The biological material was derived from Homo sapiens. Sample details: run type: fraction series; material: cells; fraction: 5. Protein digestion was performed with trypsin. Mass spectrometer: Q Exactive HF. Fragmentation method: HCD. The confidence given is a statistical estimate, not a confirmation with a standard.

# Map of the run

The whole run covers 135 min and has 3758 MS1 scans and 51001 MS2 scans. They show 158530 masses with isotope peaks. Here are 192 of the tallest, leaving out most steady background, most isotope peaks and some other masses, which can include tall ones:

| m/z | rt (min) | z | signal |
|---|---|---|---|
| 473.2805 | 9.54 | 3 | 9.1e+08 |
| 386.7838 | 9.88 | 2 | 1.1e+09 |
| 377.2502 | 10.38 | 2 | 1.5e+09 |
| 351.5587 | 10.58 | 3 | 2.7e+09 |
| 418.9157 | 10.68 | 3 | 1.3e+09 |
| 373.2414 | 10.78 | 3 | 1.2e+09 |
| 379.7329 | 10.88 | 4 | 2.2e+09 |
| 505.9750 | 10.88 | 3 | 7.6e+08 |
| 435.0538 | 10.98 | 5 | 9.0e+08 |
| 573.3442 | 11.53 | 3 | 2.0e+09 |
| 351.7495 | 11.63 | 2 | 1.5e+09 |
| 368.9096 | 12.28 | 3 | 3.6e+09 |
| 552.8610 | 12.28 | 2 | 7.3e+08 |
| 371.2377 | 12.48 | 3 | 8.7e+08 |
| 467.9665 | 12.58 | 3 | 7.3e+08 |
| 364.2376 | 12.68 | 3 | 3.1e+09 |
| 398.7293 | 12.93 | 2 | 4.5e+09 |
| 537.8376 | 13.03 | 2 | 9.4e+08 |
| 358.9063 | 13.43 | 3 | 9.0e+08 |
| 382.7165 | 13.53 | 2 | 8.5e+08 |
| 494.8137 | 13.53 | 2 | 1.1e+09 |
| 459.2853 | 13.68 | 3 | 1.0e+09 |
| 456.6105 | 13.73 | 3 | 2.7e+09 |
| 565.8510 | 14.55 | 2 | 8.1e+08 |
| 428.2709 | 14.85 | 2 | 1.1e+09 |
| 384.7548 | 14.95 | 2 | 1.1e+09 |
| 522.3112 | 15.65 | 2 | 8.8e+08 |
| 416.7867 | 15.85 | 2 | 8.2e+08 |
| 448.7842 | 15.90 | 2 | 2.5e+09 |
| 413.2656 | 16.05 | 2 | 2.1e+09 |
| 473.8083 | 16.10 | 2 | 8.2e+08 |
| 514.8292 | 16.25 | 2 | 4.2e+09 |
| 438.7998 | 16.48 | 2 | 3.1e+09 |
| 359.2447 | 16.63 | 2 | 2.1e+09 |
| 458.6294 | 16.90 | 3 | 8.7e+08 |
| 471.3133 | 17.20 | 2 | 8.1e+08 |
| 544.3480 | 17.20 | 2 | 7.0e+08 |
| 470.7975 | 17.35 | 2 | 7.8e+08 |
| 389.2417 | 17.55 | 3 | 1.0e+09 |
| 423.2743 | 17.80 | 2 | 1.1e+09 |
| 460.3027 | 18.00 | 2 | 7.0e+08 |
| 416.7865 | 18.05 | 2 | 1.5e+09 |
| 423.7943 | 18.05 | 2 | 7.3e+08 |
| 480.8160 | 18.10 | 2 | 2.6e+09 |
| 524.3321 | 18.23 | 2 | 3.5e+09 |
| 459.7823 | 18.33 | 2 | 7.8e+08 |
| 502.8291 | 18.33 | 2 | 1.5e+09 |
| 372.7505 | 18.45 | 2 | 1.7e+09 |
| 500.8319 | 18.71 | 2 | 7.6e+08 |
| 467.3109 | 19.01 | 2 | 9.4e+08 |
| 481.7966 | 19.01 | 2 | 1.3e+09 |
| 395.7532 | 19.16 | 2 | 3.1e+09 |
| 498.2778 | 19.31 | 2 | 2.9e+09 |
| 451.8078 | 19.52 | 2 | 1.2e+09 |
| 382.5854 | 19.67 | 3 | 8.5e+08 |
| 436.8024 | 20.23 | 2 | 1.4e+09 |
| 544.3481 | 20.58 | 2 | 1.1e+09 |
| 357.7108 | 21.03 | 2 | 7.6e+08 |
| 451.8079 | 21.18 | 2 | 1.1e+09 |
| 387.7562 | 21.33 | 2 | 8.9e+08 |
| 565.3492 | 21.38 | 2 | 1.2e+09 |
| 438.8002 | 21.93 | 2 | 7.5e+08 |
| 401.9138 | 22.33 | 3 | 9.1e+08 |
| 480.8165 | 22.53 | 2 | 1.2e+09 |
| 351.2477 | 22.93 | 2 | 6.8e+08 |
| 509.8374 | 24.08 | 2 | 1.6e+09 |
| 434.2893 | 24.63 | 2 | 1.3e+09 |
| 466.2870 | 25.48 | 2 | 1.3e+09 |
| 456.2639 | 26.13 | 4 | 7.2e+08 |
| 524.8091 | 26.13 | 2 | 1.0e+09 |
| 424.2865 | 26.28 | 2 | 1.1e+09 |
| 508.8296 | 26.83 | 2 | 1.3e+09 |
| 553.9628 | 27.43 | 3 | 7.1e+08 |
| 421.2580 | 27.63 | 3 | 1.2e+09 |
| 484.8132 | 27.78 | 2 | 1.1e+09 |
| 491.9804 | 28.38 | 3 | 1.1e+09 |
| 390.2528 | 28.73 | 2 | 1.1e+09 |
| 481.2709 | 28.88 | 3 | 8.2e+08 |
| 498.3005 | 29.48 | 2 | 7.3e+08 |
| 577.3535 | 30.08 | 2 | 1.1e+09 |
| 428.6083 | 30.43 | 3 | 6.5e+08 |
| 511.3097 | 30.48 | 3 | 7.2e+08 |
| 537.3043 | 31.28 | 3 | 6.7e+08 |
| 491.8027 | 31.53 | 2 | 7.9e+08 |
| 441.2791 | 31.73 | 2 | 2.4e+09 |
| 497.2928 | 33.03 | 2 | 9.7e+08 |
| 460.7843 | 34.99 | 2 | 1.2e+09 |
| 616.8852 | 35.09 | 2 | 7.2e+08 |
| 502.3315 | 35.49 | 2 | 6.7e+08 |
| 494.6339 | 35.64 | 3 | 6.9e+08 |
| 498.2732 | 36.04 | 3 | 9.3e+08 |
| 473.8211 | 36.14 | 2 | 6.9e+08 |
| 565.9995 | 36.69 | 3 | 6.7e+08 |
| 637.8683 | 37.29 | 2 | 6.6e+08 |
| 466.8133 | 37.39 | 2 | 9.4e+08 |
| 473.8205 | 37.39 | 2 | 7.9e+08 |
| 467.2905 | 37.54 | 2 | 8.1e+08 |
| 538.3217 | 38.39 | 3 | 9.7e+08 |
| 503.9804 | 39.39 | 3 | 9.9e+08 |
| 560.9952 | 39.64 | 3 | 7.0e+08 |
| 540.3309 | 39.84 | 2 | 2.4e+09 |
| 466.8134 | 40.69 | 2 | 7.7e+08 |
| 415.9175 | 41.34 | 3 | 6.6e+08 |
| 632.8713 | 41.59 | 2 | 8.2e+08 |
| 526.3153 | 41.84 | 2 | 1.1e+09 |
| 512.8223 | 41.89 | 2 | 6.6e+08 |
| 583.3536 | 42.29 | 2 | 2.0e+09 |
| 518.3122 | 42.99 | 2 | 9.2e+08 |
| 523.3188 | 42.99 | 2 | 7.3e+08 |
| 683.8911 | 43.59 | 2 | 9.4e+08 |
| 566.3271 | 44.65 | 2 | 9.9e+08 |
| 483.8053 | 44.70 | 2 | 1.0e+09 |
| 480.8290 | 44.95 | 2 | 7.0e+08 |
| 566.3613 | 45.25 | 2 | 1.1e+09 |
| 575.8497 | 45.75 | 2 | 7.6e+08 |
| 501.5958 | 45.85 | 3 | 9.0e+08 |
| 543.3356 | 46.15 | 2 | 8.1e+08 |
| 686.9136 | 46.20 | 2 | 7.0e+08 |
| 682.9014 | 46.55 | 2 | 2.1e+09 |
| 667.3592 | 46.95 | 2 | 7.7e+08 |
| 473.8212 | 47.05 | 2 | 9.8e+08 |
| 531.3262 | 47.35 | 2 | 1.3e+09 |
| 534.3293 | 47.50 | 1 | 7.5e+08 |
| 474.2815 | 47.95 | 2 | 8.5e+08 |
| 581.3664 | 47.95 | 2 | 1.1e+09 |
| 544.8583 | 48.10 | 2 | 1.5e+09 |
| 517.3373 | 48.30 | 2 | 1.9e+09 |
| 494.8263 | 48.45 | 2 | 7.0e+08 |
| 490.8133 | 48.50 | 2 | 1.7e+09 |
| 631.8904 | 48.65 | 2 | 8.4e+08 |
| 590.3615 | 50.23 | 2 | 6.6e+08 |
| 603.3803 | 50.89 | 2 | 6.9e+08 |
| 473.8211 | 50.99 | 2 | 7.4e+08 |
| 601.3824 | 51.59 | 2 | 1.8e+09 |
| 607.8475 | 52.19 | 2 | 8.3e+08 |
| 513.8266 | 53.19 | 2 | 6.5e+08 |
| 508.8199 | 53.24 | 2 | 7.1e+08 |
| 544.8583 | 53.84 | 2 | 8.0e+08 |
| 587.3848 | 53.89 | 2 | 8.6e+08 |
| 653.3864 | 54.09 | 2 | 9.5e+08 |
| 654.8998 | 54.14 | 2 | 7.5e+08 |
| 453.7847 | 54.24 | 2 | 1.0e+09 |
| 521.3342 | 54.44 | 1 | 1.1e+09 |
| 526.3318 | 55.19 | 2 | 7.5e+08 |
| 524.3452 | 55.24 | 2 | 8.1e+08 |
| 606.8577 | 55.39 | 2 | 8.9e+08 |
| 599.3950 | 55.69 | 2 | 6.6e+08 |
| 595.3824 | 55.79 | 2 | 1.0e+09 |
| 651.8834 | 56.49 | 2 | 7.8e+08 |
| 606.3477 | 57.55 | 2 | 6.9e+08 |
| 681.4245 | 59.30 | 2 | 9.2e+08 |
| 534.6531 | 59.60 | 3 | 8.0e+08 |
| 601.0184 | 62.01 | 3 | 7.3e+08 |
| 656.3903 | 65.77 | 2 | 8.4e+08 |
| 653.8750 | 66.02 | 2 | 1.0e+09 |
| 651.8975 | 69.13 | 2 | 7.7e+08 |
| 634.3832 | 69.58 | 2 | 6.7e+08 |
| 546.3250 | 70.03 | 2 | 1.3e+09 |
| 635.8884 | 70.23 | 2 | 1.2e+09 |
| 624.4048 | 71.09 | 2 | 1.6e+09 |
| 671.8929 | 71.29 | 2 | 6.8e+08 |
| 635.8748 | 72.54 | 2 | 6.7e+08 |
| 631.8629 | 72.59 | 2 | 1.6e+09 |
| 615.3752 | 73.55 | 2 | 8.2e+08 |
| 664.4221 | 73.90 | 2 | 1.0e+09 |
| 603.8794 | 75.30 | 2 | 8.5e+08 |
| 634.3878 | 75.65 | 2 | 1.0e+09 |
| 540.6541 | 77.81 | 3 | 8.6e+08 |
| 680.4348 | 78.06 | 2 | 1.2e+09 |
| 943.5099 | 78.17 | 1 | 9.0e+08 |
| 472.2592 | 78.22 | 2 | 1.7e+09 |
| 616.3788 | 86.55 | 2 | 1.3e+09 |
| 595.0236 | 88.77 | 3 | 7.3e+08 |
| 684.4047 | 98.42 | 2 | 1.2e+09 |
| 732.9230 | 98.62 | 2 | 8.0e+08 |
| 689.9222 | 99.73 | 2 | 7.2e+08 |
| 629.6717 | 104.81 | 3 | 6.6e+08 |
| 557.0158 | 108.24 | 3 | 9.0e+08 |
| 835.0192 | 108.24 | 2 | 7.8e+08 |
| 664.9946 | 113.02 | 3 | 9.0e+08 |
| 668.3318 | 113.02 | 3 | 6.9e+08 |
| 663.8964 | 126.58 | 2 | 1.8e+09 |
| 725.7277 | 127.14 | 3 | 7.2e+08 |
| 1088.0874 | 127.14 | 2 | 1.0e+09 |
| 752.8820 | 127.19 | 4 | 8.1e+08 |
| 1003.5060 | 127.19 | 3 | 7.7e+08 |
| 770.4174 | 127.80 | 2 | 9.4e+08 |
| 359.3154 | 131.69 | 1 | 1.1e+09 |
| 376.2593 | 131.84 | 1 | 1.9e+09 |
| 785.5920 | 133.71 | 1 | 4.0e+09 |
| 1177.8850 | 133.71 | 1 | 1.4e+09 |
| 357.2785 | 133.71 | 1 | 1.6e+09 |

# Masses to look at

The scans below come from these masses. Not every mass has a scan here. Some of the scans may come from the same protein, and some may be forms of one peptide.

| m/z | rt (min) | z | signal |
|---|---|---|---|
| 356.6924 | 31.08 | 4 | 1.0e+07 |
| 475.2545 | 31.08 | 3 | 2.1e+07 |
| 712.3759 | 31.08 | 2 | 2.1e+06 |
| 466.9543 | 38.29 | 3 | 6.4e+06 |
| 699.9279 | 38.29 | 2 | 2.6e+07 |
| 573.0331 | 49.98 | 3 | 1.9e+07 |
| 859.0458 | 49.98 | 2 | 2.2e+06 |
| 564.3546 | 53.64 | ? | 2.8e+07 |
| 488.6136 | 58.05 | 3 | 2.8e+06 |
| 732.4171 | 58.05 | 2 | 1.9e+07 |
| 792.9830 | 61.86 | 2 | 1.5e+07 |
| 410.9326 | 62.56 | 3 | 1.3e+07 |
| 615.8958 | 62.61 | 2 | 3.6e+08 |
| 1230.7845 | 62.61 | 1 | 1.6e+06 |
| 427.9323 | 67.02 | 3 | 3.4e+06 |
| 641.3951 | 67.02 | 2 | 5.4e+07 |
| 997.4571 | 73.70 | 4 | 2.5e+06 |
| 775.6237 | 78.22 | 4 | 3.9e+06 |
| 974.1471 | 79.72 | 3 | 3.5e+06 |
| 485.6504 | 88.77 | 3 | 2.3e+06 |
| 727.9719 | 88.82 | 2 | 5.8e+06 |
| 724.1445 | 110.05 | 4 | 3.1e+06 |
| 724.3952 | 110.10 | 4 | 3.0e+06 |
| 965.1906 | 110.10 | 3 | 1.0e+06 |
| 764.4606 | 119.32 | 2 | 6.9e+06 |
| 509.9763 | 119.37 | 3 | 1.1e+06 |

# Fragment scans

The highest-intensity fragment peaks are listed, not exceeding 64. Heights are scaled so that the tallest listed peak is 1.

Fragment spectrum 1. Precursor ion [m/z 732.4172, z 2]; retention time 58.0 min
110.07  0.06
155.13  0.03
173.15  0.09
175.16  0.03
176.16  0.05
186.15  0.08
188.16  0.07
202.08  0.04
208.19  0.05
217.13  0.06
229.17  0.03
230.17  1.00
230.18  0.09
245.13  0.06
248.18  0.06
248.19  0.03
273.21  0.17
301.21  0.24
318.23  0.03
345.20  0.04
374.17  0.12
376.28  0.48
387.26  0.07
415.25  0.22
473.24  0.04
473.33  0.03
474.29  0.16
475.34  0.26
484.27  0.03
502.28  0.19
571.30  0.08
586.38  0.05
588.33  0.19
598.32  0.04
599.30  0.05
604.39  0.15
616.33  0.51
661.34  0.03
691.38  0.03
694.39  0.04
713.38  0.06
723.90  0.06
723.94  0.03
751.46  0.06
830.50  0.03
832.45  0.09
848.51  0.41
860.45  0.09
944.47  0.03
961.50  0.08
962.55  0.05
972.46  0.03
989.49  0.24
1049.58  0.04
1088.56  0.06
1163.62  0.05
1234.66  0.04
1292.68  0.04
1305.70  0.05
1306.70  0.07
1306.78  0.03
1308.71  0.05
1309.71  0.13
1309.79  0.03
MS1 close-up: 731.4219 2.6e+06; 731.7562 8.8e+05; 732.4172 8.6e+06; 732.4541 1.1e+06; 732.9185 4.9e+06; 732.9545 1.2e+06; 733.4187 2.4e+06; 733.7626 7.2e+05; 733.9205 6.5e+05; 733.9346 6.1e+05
Best match: (tmt)-ANSNPFEVK(tmt), 99%
Protein: Nucleolar protein 14 (NOP14, P78316)
Interpreted peaks:
- internal-NS, 202.08
- internal-PF-CO, 217.13
- whole tag, 230.17
- internal-PF, 245.13
- a1, 273.21
- b1, 301.21
- internal-PFE, 374.17
- y1, 376.28
- a2, 387.26
- b2, 415.25
- internal-PFEV, 473.24
- a3, 474.29
- y2, 475.34
- b3-H2O, 484.27
- b3, 502.28
- y3-H2O, 586.38
- a4, 588.33
- b4-H2O, 598.32
- b4-NH3, 599.30
- y3, 604.39
- b4, 616.33
- b5, 713.38
- precursor-NH3++, 723.90
- y4, 751.46
- y5-H2O, 830.50
- a6, 832.45
- y5, 848.51
- b6, 860.45
- a7, 961.50
- y6, 962.55
- b7-NH3, 972.46
- b7, 989.49
- y7, 1049.58
- b8, 1088.56
- y8, 1163.62

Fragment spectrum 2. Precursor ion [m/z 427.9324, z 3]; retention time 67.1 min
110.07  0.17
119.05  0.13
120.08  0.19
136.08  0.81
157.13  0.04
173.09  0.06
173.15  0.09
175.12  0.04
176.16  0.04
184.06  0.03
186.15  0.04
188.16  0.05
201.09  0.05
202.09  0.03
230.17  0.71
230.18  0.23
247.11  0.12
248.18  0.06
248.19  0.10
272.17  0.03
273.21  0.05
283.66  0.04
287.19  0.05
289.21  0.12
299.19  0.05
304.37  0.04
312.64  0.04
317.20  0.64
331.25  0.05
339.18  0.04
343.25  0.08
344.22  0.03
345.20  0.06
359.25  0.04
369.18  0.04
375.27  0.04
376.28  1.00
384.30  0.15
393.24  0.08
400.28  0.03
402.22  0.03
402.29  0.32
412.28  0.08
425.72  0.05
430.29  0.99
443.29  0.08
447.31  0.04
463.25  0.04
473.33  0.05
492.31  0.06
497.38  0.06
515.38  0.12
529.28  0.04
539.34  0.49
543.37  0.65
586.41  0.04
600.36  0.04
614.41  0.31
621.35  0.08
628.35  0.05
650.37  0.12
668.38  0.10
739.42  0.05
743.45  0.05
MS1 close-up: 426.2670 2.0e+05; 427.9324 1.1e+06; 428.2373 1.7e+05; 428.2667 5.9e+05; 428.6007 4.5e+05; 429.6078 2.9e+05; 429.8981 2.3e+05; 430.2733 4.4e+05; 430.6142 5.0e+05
Best match: (tmt)-SILAEYK(tmt), 99%
Protein: Developmentally-regulated GTP-binding protein 1 (DRG1, Q9Y295)
Interpreted peaks:
- imm(Y), 136.08
- internal-AE-CO, 173.09
- internal-AE, 201.09
- whole tag, 230.17
- a1, 289.21
- b1, 317.20
- y1-NH3, 359.25
- y1, 376.28
- a2, 402.29
- b2-H2O, 412.28
- b2, 430.29
- a3, 515.38
- y2, 539.34
- b3, 543.37
- a4, 586.41
- b4, 614.41
- y3-H2O, 650.37
- y3, 668.38
- y4, 739.42
- b5, 743.45

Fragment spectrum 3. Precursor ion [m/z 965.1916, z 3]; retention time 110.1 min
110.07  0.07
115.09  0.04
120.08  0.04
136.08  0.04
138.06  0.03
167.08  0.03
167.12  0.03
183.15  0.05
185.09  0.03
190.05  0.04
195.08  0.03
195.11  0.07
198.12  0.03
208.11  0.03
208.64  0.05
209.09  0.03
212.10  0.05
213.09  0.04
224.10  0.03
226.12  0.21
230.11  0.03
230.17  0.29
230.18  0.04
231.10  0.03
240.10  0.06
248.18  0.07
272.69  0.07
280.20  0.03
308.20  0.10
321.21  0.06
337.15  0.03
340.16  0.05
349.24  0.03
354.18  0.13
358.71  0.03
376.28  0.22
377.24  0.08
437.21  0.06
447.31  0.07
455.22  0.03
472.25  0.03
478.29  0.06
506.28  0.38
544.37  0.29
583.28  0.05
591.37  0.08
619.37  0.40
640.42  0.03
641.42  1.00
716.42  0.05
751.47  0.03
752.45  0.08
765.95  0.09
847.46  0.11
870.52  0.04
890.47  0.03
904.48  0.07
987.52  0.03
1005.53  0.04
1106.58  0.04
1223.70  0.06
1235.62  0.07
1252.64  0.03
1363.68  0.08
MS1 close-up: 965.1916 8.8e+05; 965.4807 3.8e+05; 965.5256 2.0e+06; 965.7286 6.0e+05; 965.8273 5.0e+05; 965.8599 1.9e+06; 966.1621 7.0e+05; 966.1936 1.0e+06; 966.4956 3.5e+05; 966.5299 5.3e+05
Best match: (tmt)-FELPMGTTEQPPLPQQTQPPAK(tmt), 99%
Protein: Cleavage and polyadenylation specificity factor subunit 4 (CPSF4, O95639)
Interpreted peaks:
- imm(F), 120.08
- internal-PP-CO, 167.12
- internal-PP, 195.11
- internal-QP-CO, 198.12
- internal-QT-H2O, 212.10
- internal-TE-H2O, 213.09
- internal-QP, 226.12
- internal-QT, 230.11
- whole tag, 230.17
- internal-TE, 231.10
- y3++, 272.69
- internal-PPL, 308.20
- y4++, 321.21
- a1, 349.24
- internal-PQQ, 354.18
- y1, 376.28
- b1, 377.24
- y2, 447.31
- internal-PQQT, 455.22
- a2, 478.29
- b2, 506.28
- y3, 544.37
- internal-PQQTQ, 583.28
- a3, 591.37
- b3, 619.37
- y4, 641.42
- b4, 716.42
- y5-NH3, 752.45
- y12++, 765.95
- b5, 847.46
- y6, 870.52
- b6, 904.48
- b7-H2O, 987.52
- b7, 1005.53
- b8, 1106.58
- y9, 1223.70
- b9, 1235.62
- b10, 1363.68

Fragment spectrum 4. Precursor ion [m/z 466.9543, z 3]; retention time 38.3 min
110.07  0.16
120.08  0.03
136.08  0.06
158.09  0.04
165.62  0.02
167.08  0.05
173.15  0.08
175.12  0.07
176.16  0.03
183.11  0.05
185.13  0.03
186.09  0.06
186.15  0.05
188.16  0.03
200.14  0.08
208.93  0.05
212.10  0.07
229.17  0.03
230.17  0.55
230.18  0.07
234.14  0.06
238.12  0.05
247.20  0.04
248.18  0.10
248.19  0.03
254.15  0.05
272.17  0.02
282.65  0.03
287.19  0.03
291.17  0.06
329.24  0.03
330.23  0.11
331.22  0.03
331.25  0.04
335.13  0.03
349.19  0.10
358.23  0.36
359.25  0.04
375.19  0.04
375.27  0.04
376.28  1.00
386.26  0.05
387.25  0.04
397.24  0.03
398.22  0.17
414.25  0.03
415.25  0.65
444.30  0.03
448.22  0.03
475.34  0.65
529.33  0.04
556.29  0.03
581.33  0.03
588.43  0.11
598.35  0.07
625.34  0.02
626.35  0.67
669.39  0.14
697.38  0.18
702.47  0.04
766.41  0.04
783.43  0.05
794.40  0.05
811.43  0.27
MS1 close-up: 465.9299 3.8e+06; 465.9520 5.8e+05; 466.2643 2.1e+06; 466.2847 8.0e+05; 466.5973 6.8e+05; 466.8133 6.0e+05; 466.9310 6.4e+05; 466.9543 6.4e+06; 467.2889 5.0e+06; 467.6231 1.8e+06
Best match: (tmt)-QGPNANLVK(tmt), 99%
Protein: Cohesin subunit SA-2 (STAG2, Q8N3U4)
Interpreted peaks:
- internal-NA-CO, 158.09
- internal-NA, 186.09
- internal-PN, 212.10
- whole tag, 230.17
- a1, 330.23
- b1, 358.23
- y1-NH3, 359.25
- y1, 376.28
- y5++, 387.25
- b2-H2O, 397.24
- b2-NH3, 398.22
- b2, 415.25
- y2, 475.34
- y3, 588.43
- a4, 598.35
- b4, 626.35
- a5, 669.39
- b5, 697.38
- y4, 702.47
- a6, 783.43
- b6-NH3, 794.40
- b6, 811.43

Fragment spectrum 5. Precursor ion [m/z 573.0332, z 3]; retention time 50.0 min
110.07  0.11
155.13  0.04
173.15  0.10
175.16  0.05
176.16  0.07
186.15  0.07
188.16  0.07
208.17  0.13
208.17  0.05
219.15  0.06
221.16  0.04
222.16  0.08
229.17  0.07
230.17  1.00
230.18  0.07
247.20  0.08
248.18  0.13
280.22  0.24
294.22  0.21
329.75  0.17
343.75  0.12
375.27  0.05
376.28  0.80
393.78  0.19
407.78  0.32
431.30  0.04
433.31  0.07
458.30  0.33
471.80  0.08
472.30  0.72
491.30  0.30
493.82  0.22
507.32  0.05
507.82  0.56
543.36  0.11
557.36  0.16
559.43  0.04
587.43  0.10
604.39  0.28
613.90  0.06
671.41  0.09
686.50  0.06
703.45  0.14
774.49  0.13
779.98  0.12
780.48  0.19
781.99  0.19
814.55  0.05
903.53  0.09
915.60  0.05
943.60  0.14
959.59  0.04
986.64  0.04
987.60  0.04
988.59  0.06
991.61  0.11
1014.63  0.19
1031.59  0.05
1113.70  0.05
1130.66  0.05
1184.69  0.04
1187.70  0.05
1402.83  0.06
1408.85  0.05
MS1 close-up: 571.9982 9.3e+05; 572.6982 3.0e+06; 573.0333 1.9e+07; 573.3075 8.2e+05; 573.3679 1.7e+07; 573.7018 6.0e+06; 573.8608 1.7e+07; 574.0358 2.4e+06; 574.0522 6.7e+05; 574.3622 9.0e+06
Best match: (tmt)-K(tmt)VQEAVLDK(tmt), 99%
Protein: Golgi phosphoprotein 3 (GOLPH3, Q9H4A6)
Interpreted peaks:
- whole tag, 230.17
- b1++, 294.22
- b2++, 343.75
- y1, 376.28
- b3++, 407.78
- b4++, 472.30
- y2, 491.30
- b5++, 507.82
- b6++, 557.36
- a1, 559.43
- b1, 587.43
- y3, 604.39
- b7++, 613.90
- b8++, 671.41
- b2, 686.50
- y4, 703.45
- y5, 774.49
- b3, 814.55
- y6, 903.53
- a4, 915.60
- b4, 943.60
- a5, 986.64
- b5, 1014.63
- y7, 1031.59
- b6, 1113.70
- y8, 1130.66

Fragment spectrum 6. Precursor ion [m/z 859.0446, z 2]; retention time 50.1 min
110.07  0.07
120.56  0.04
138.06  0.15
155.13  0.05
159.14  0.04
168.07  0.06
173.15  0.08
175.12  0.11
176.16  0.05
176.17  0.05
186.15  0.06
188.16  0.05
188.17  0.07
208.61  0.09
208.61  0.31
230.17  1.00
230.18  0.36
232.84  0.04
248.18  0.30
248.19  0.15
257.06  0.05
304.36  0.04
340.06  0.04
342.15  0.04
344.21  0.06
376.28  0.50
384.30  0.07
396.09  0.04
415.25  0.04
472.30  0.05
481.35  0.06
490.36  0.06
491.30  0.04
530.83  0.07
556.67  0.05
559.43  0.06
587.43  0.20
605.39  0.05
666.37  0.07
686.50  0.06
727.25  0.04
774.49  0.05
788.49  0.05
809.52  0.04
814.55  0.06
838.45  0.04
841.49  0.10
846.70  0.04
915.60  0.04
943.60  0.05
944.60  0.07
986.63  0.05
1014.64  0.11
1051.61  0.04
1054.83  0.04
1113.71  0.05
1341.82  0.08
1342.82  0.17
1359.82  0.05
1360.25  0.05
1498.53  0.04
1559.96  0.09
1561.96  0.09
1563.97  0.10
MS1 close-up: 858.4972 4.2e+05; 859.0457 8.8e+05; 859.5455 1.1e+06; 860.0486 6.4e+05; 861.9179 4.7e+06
Same neutral mass as scan 5, at another charge and at about the same time. Recurring here: that scan's b3, b4, b4++, b5, b6, y1, y2 and y5.
Best match: (tmt)-K(tmt)VQEAVLDK(tmt), 99%
Protein: Golgi phosphoprotein 3 (GOLPH3, Q9H4A6)
Interpreted peaks:
- whole tag, 230.17
- y1, 376.28
- b4++, 472.30
- y2, 491.30
- a1, 559.43
- b1, 587.43
- b7-NH3++, 605.39
- b2, 686.50
- y5, 774.49
- b3, 814.55
- a4, 915.60
- b4, 943.60
- b5, 1014.64
- b6, 1113.71
- b8, 1341.82

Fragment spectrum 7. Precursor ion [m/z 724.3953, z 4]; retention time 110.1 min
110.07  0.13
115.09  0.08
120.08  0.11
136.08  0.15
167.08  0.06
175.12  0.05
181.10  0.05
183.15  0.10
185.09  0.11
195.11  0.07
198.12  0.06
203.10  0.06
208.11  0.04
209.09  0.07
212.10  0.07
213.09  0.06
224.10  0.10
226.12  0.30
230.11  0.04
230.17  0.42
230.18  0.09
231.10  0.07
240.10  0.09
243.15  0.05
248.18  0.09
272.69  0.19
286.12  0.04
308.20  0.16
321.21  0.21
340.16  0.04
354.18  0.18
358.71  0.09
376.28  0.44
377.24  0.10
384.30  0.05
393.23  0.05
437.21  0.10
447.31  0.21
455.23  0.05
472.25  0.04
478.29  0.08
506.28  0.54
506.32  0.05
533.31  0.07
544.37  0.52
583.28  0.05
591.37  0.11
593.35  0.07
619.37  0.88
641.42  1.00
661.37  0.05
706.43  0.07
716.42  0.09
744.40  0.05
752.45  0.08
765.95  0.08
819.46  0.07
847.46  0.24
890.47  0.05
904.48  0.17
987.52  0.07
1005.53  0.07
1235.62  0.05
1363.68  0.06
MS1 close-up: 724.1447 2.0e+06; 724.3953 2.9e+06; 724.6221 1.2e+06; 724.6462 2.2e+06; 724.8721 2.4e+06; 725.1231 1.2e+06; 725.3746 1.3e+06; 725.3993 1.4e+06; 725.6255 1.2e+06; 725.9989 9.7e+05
Best match: (tmt)-FELPMGTTEQPPLPQQTQPPAK(tmt) with an M+1 precursor, 99%
Protein: Cleavage and polyadenylation specificity factor subunit 4 (CPSF4, O95639)
Interpreted peaks:
- imm(F), 120.08
- internal-TT-H2O, 185.09
- internal-PP, 195.11
- internal-QP-CO, 198.12
- internal-TT, 203.10
- internal-QT-H2O, 212.10
- internal-TE-H2O, 213.09
- internal-QP, 226.12
- internal-QT, 230.11
- whole tag, 230.17
- internal-TE, 231.10
- y3++, 272.69
- internal-PMG, 286.12
- internal-PPL, 308.20
- y4++, 321.21
- internal-PQQ, 354.18
- y1, 376.28
- b1, 377.24
- y2, 447.31
- internal-PQQT, 455.23
- a2, 478.29
- b2, 506.28
- internal-PPLPQ, 533.31
- y3, 544.37
- internal-PQQTQ, 583.28
- a3, 591.37
- b3, 619.37
- y4, 641.42
- internal-PPLPQQ, 661.37
- b4, 716.42
- y5-NH3, 752.45
- y12++, 765.95
- a5, 819.46
- b5, 847.46
- b6, 904.48
- b7-H2O, 987.52
- b7, 1005.53
- b9, 1235.62
- b10, 1363.68

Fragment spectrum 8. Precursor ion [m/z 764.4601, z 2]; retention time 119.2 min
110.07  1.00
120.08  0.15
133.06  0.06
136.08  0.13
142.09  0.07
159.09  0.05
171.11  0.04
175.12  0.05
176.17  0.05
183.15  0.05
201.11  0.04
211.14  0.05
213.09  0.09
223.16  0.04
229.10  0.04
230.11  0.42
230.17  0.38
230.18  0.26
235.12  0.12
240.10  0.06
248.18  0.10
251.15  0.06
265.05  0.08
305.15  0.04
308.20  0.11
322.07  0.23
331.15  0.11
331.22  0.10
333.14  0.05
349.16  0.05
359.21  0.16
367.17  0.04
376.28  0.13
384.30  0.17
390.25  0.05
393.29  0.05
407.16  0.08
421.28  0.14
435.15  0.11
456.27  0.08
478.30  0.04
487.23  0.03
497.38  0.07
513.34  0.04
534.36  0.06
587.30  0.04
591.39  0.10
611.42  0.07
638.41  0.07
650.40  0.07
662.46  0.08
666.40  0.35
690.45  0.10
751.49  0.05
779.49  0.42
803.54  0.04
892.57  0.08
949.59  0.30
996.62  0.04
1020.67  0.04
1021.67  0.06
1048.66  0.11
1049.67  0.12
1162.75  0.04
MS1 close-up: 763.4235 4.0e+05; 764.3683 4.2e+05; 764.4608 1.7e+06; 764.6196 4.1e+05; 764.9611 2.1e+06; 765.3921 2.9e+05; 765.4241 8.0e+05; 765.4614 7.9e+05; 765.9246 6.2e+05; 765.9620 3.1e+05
Best match: (tmt)-EPPLLLGVLHPN, 99%
Protein: Adipocyte plasma membrane-associated protein (APMAP, Q9HDC9)
Interpreted peaks:
- imm(H), 110.07
- y1, 133.06
- internal-LG, 171.11
- internal-PL-CO, 183.15
- internal-PL, 211.14
- y2-NH3, 213.09
- internal-LH-CO, 223.16
- y2, 230.11
- whole tag, 230.17
- internal-HP, 235.12
- internal-LH, 251.15
- internal-PPL, 308.20
- a1, 331.22
- y3-H2O, 349.16
- b1, 359.21
- y3, 367.17
- internal-PPLL, 421.28
- b2, 456.27
- internal-PPLLL, 534.36
- internal-PPLLLG, 591.39
- a4, 638.41
- b4, 666.40
- a5, 751.49
- b5, 779.49
- b6, 892.57
- b7, 949.59
- a8, 1020.67
- a8 M+1, 1021.67
- b8, 1048.66
- b8 M+1, 1049.67

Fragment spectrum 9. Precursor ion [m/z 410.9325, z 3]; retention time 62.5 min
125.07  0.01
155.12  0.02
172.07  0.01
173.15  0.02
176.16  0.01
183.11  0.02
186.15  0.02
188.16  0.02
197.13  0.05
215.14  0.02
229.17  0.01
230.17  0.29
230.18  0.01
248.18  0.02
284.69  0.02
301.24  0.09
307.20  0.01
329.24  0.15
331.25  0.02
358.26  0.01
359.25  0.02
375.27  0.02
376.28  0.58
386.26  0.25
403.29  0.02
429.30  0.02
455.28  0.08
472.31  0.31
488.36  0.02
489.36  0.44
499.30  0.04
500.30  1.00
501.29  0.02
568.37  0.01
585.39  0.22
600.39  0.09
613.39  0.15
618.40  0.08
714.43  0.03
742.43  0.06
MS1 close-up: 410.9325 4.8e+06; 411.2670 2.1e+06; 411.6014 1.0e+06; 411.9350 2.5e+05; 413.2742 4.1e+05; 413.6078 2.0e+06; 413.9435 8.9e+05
Best match: (tmt)-VGNIEIK(tmt), 99%
Protein: Actin-related protein 2 (ACTR2, P61160)
Interpreted peaks:
- internal-GN, 172.07
- whole tag, 230.17
- a1, 301.24
- b1, 329.24
- a2, 358.26
- y1-NH3, 359.25
- y1, 376.28
- b2, 386.26
- a3, 472.31
- y2, 489.36
- b3, 500.30
- a4, 585.39
- y3-H2O, 600.39
- b4, 613.39
- y3, 618.40
- a5, 714.43
- b5, 742.43

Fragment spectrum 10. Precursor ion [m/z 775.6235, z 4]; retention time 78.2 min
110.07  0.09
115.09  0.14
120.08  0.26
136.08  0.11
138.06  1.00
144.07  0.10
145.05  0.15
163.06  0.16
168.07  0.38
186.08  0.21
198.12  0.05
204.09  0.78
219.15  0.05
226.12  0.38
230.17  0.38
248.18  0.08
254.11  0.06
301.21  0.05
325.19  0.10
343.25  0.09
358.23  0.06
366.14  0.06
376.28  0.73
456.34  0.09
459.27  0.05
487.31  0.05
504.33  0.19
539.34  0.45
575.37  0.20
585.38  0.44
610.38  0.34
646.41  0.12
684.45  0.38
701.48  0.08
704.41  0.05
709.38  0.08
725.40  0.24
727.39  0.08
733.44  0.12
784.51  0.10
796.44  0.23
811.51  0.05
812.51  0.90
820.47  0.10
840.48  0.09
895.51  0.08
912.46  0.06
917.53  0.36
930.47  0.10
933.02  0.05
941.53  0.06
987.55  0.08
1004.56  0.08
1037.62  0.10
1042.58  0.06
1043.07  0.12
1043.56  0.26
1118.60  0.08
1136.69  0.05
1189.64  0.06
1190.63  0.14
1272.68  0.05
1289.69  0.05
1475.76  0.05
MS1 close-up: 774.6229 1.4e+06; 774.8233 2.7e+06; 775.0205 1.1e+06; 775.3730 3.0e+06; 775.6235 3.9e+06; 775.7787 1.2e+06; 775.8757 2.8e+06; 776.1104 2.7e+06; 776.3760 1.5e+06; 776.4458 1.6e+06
Best match: (tmt)-AGPN(HexNAc2Hex5)GTLFVADAYK(tmt) with an M+1 precursor, 90%
Protein: Adipocyte plasma membrane-associated protein (APMAP, Q9HDC9)
Interpreted peaks:
- imm(F), 120.08
- imm(Y), 136.08
- HexNAc fragment, 138.06
- HexNAc fragment, 144.07
- HexNAc-2H2O, 168.07
- HexNAc-H2O, 186.08
- HexNAc, 204.09
- whole tag, 230.17
- b1, 301.21
- b2, 358.23
- HexHexNAc, 366.14
- y1, 376.28
- y2, 539.34
- y3, 610.38
- b6-H2O, 709.38
- y4, 725.40
- b6, 727.39
- y5, 796.44
- b7, 840.48
- y6, 895.51
- Y0++, 941.53
- b8, 987.55
- y7, 1042.58
- Y1++, 1043.07
- Y1++ M+1, 1043.56
- b11, 1272.68

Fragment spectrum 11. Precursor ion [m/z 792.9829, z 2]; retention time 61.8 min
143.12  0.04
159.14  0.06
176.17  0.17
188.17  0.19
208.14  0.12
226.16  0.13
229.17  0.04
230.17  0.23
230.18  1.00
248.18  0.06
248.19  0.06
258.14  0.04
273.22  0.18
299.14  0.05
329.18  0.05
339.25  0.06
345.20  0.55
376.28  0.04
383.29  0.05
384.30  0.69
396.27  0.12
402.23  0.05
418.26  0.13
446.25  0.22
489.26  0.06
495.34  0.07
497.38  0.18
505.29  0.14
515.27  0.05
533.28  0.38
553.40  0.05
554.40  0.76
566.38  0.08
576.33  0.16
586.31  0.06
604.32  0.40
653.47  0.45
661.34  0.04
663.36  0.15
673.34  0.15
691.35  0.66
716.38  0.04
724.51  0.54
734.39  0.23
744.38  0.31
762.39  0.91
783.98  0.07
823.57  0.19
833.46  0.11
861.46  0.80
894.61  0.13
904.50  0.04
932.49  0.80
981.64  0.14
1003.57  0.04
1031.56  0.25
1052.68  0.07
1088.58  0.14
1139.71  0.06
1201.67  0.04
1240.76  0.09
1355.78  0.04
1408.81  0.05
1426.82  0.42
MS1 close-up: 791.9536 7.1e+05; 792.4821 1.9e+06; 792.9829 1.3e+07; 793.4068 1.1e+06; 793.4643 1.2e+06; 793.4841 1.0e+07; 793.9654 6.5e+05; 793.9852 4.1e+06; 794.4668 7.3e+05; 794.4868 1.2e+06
Best match: unknown

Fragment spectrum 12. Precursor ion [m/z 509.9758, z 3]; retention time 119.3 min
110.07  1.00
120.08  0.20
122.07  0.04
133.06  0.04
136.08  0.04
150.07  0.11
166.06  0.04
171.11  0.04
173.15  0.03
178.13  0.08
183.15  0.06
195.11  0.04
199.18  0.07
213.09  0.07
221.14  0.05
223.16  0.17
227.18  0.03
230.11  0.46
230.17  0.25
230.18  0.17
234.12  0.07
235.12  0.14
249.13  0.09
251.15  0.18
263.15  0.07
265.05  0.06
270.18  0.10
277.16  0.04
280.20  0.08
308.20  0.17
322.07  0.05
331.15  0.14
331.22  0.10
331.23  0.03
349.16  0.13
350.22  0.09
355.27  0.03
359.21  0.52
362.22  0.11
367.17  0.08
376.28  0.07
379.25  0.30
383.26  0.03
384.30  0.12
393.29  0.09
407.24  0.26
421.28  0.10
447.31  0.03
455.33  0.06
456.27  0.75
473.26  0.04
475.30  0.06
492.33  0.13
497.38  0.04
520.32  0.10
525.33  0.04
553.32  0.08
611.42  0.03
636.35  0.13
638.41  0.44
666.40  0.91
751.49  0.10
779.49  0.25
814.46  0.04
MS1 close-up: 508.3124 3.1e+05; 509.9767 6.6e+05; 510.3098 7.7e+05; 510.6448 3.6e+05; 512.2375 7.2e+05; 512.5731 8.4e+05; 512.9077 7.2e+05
The same neutral mass as scan 8, at another charge and at about the same time. The peaks in common include scan 8's b1, b2, b4, b5, y1, y2 and y3.
Best match: (tmt)-EPPLLLGVLHPN, 99%
Protein: Adipocyte plasma membrane-associated protein (APMAP, Q9HDC9)
Interpreted peaks:
- imm(H), 110.07
- y1, 133.06
- internal-LG, 171.11
- internal-PP, 195.11
- internal-LL-CO, 199.18
- y2-NH3, 213.09
- internal-LH-CO, 223.16
- internal-LL, 227.18
- y2, 230.11
- whole tag, 230.17
- internal-HP, 235.12
- internal-LH, 251.15
- internal-LGV, 270.18
- internal-PPL, 308.20
- a1, 331.22
- y3-H2O, 349.16
- internal-VLH, 350.22
- b1, 359.21
- y3, 367.17
- internal-LLGV, 383.26
- internal-GVLH, 407.24
- internal-PPLL, 421.28
- b2, 456.27
- a3, 525.33
- b3, 553.32
- y6, 636.35
- a4, 638.41
- b4, 666.40
- a5, 751.49
- b5, 779.49

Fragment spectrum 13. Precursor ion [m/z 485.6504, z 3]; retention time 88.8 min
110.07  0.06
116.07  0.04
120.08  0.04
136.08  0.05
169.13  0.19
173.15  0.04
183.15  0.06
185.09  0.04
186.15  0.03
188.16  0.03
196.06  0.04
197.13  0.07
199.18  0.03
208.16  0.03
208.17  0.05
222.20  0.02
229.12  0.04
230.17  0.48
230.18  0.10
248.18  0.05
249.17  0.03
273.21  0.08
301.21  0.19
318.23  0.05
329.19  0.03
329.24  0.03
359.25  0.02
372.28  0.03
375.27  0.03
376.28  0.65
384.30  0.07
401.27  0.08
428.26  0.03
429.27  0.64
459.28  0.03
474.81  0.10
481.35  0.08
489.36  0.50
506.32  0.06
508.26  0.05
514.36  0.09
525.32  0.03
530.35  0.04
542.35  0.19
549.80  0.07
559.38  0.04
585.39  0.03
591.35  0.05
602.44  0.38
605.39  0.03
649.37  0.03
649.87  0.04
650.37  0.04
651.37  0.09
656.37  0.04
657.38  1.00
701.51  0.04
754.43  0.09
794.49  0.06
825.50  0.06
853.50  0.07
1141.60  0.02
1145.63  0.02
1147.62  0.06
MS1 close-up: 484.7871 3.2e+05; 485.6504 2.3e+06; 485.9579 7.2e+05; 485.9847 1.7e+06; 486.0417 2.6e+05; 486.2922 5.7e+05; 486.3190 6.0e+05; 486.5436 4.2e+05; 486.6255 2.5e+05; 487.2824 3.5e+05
Best match: (tmt)-AQIDPVLLK(tmt), 99%
Protein: Remodeling and spacing factor 1 (RSF1, Q96T23)
Interpreted peaks:
- internal-PV-CO, 169.13
- internal-PV, 197.13
- internal-ID, 229.12
- whole tag, 230.17
- a1, 273.21
- b1, 301.21
- y1-NH3, 359.25
- y1, 376.28
- a2, 401.27
- b2, 429.27
- y2, 489.36
- a3, 514.36
- b3-NH3, 525.32
- b3, 542.35
- y3, 602.44
- b4, 657.38
- y4, 701.51
- b5, 754.43
- a6, 825.50
- b6, 853.50

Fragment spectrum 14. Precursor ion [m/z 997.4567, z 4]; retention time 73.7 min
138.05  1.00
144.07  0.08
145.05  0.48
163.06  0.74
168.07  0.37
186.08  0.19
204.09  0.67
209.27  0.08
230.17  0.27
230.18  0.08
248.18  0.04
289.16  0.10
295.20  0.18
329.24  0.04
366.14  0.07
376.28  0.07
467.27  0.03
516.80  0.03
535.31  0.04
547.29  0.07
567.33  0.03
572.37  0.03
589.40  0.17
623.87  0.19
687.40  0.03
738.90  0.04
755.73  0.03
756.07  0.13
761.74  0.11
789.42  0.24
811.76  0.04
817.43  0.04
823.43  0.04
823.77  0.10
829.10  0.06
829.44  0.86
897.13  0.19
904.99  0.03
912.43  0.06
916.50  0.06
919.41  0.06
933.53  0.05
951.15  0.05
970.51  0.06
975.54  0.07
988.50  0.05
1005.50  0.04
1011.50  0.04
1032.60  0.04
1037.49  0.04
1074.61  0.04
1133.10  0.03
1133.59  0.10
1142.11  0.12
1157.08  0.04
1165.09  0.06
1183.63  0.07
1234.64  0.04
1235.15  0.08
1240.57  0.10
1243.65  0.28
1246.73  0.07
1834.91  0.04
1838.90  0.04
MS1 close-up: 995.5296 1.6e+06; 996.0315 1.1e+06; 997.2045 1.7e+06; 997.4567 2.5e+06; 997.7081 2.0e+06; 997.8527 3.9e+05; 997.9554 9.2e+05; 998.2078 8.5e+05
Best match: (tmt)-N(HexNAc2Hex8)MSFVNDLTVTQDGRK(tmt) with an M+1 precursor, 90%
Protein: Adipocyte plasma membrane-associated protein (APMAP, Q9HDC9)
Interpreted peaks:
- HexNAc fragment, 138.05
- HexNAc fragment, 144.07
- HexNAc-2H2O, 168.07
- HexNAc-H2O, 186.08
- HexNAc, 204.09
- whole tag, 230.17
- y3++, 295.20
- HexHexNAc, 366.14
- y1, 376.28
- y6++, 467.27
- y7++, 516.80
- y8++, 567.33
- y3-NH3, 572.37
- y3, 589.40
- y9++, 623.87
- y4-NH3, 687.40
- Y0+++, 761.74
- Y1+++, 829.44
- Y2+++, 897.13
- y14++, 904.99
- y6-NH3, 916.50
- y6, 933.53
- Y3+++, 951.15
- y15++, 970.51
- y7, 1032.60
- b7, 1037.49
- Y0++, 1142.11
- Y1++, 1243.65
- y9, 1246.73

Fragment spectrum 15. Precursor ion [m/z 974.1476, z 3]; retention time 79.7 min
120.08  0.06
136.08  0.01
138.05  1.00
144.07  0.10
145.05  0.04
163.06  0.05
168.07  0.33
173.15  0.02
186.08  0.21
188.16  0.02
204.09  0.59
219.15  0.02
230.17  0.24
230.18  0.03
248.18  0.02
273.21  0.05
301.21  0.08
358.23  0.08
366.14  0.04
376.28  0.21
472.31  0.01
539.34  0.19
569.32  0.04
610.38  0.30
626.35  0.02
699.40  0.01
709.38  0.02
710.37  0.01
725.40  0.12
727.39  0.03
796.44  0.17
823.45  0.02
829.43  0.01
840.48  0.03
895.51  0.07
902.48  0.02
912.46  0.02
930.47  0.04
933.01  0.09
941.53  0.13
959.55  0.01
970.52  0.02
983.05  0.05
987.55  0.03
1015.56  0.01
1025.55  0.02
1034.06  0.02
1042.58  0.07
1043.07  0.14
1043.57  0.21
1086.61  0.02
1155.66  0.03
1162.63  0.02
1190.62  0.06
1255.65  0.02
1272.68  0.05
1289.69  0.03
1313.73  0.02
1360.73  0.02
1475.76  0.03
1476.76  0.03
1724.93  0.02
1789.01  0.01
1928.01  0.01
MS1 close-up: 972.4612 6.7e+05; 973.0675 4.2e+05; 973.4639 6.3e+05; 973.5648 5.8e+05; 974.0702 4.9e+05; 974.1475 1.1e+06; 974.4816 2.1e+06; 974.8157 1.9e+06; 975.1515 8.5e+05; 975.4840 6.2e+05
Best match: (tmt)-AGPNGTLFVADAYK(tmt) carrying about 1038 Da of N-glycan of unsettled composition, 90%
Protein: Adipocyte plasma membrane-associated protein (APMAP, Q9HDC9)
Interpreted peaks:
- imm(F), 120.08
- imm(Y), 136.08
- HexNAc fragment, 138.05
- HexNAc fragment, 144.07
- HexNAc-2H2O, 168.07
- HexNAc-H2O, 186.08
- HexNAc, 204.09
- whole tag, 230.17
- a1, 273.21
- b1, 301.21
- b2, 358.23
- HexHexNAc, 366.14
- y1, 376.28
- y2, 539.34
- b4, 569.32
- y3, 610.38
- b5, 626.35
- a6, 699.40
- b6-H2O, 709.38
- b6-NH3, 710.37
- y4, 725.40
- b6, 727.39
- y5, 796.44
- b7-NH3, 823.45
- b7, 840.48
- y6, 895.51
- Y0++, 941.53
- a8, 959.55
- b8-NH3, 970.52
- b8, 987.55
- y7-NH3, 1025.55
- y7, 1042.58
- Y1++, 1043.07
- Y1++ M+1, 1043.57
- b9, 1086.61
- y8, 1155.66
- b11-NH3, 1255.65
- b11, 1272.68
- y10, 1313.73

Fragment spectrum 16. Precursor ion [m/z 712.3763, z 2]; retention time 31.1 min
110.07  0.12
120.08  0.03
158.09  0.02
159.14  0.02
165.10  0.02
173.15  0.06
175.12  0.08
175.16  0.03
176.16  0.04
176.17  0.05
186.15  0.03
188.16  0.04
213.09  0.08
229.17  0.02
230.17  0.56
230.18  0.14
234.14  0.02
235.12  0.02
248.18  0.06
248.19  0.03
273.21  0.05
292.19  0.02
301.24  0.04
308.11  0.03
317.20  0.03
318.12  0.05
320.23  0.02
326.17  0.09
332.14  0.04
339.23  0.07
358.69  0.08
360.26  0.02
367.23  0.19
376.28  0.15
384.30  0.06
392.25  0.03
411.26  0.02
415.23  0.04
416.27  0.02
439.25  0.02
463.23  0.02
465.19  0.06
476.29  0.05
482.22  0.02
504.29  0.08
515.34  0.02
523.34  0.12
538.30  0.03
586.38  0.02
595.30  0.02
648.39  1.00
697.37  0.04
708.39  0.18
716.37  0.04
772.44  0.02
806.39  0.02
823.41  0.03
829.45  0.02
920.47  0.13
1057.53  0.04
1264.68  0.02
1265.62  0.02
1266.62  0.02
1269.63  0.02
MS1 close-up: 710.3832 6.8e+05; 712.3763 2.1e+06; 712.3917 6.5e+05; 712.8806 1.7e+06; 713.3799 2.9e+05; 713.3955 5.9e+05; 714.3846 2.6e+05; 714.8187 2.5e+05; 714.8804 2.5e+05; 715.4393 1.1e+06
Best match: (tmt)-HHPDLIFC(cam)R, 99%
Protein: PHD finger-like domain-containing protein 5A (PHF5A, Q7RTV0)
Interpreted peaks:
- imm(H), 110.07
- imm(F), 120.08
- y1-NH3, 158.09
- y1, 175.12
- whole tag, 230.17
- y2-NH3, 318.12
- internal-PDL, 326.17
- a1, 339.23
- b4++, 358.69
- b1, 367.23
- b5++, 415.23
- internal-PDLI, 439.25
- internal-HPDL, 463.23
- y3-NH3, 465.19
- a2, 476.29
- y3, 482.22
- b2, 504.29
- y4, 595.30
- y5, 708.39
- b4, 716.37
- y6-NH3, 806.39
- y6, 823.41
- b5, 829.45
- y7, 920.47
- y8, 1057.53

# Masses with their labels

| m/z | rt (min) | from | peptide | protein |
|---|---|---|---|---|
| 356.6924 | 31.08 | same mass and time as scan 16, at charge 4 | (tmt)-HHPDLIFC(cam)R | PHF5A |
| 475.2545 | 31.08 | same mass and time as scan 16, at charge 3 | (tmt)-HHPDLIFC(cam)R | PHF5A |
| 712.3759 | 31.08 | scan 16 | (tmt)-HHPDLIFC(cam)R | PHF5A |
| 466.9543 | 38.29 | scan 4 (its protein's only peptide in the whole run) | (tmt)-QGPNANLVK(tmt) | STAG2 (rests on one peptide) |
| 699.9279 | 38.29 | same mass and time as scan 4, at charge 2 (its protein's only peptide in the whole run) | (tmt)-QGPNANLVK(tmt) | STAG2 (rests on one peptide) |
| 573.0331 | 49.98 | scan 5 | (tmt)-K(tmt)VQEAVLDK(tmt) | GOLPH3 |
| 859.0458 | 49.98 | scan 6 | (tmt)-K(tmt)VQEAVLDK(tmt) | GOLPH3 |
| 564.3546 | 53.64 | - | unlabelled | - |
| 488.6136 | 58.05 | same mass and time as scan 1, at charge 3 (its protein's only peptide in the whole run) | (tmt)-ANSNPFEVK(tmt) | NOP14 (rests on one peptide) |
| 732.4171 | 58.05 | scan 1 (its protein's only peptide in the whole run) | (tmt)-ANSNPFEVK(tmt) | NOP14 (rests on one peptide) |
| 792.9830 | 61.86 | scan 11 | unlabelled | - |
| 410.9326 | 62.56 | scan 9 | (tmt)-VGNIEIK(tmt) | ACTR2 |
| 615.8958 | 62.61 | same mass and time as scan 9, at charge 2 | (tmt)-VGNIEIK(tmt) | ACTR2 |
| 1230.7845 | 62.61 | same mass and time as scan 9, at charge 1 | (tmt)-VGNIEIK(tmt) | ACTR2 |
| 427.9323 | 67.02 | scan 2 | (tmt)-SILAEYK(tmt) | DRG1 |
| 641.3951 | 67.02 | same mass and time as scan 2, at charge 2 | (tmt)-SILAEYK(tmt) | DRG1 |
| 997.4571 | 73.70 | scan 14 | (tmt)-N(HexNAc2Hex8)MSFVNDLTVTQDGRK(tmt) with an M+1 precursor | APMAP |
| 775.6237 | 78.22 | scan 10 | (tmt)-AGPN(HexNAc2Hex5)GTLFVADAYK(tmt) with an M+1 precursor | APMAP |
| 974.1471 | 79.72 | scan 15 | (tmt)-AGPNGTLFVADAYK(tmt) carrying about 1038 Da of N-glycan of unsettled composition | APMAP |
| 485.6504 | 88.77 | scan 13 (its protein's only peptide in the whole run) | (tmt)-AQIDPVLLK(tmt) | RSF1 (rests on one peptide) |
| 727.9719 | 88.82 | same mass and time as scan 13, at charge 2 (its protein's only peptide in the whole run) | (tmt)-AQIDPVLLK(tmt) | RSF1 (rests on one peptide) |
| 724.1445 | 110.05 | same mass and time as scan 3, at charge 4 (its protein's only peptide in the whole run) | (tmt)-FELPMGTTEQPPLPQQTQPPAK(tmt) | CPSF4 (rests on one peptide) |
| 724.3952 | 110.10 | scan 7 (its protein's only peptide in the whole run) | (tmt)-FELPMGTTEQPPLPQQTQPPAK(tmt) with an M+1 precursor | CPSF4 (rests on one peptide) |
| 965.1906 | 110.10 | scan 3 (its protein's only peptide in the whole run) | (tmt)-FELPMGTTEQPPLPQQTQPPAK(tmt) | CPSF4 (rests on one peptide) |
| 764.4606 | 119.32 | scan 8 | (tmt)-EPPLLLGVLHPN | APMAP |
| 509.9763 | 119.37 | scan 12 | (tmt)-EPPLLLGVLHPN | APMAP |

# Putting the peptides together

- Scans 8, 10, 12, 14 and 15: 3 peptides of Adipocyte plasma membrane-associated protein (APMAP, Q9HDC9). These scans cover residues 74-85, 157-170 and 196-211 of its 416 residues.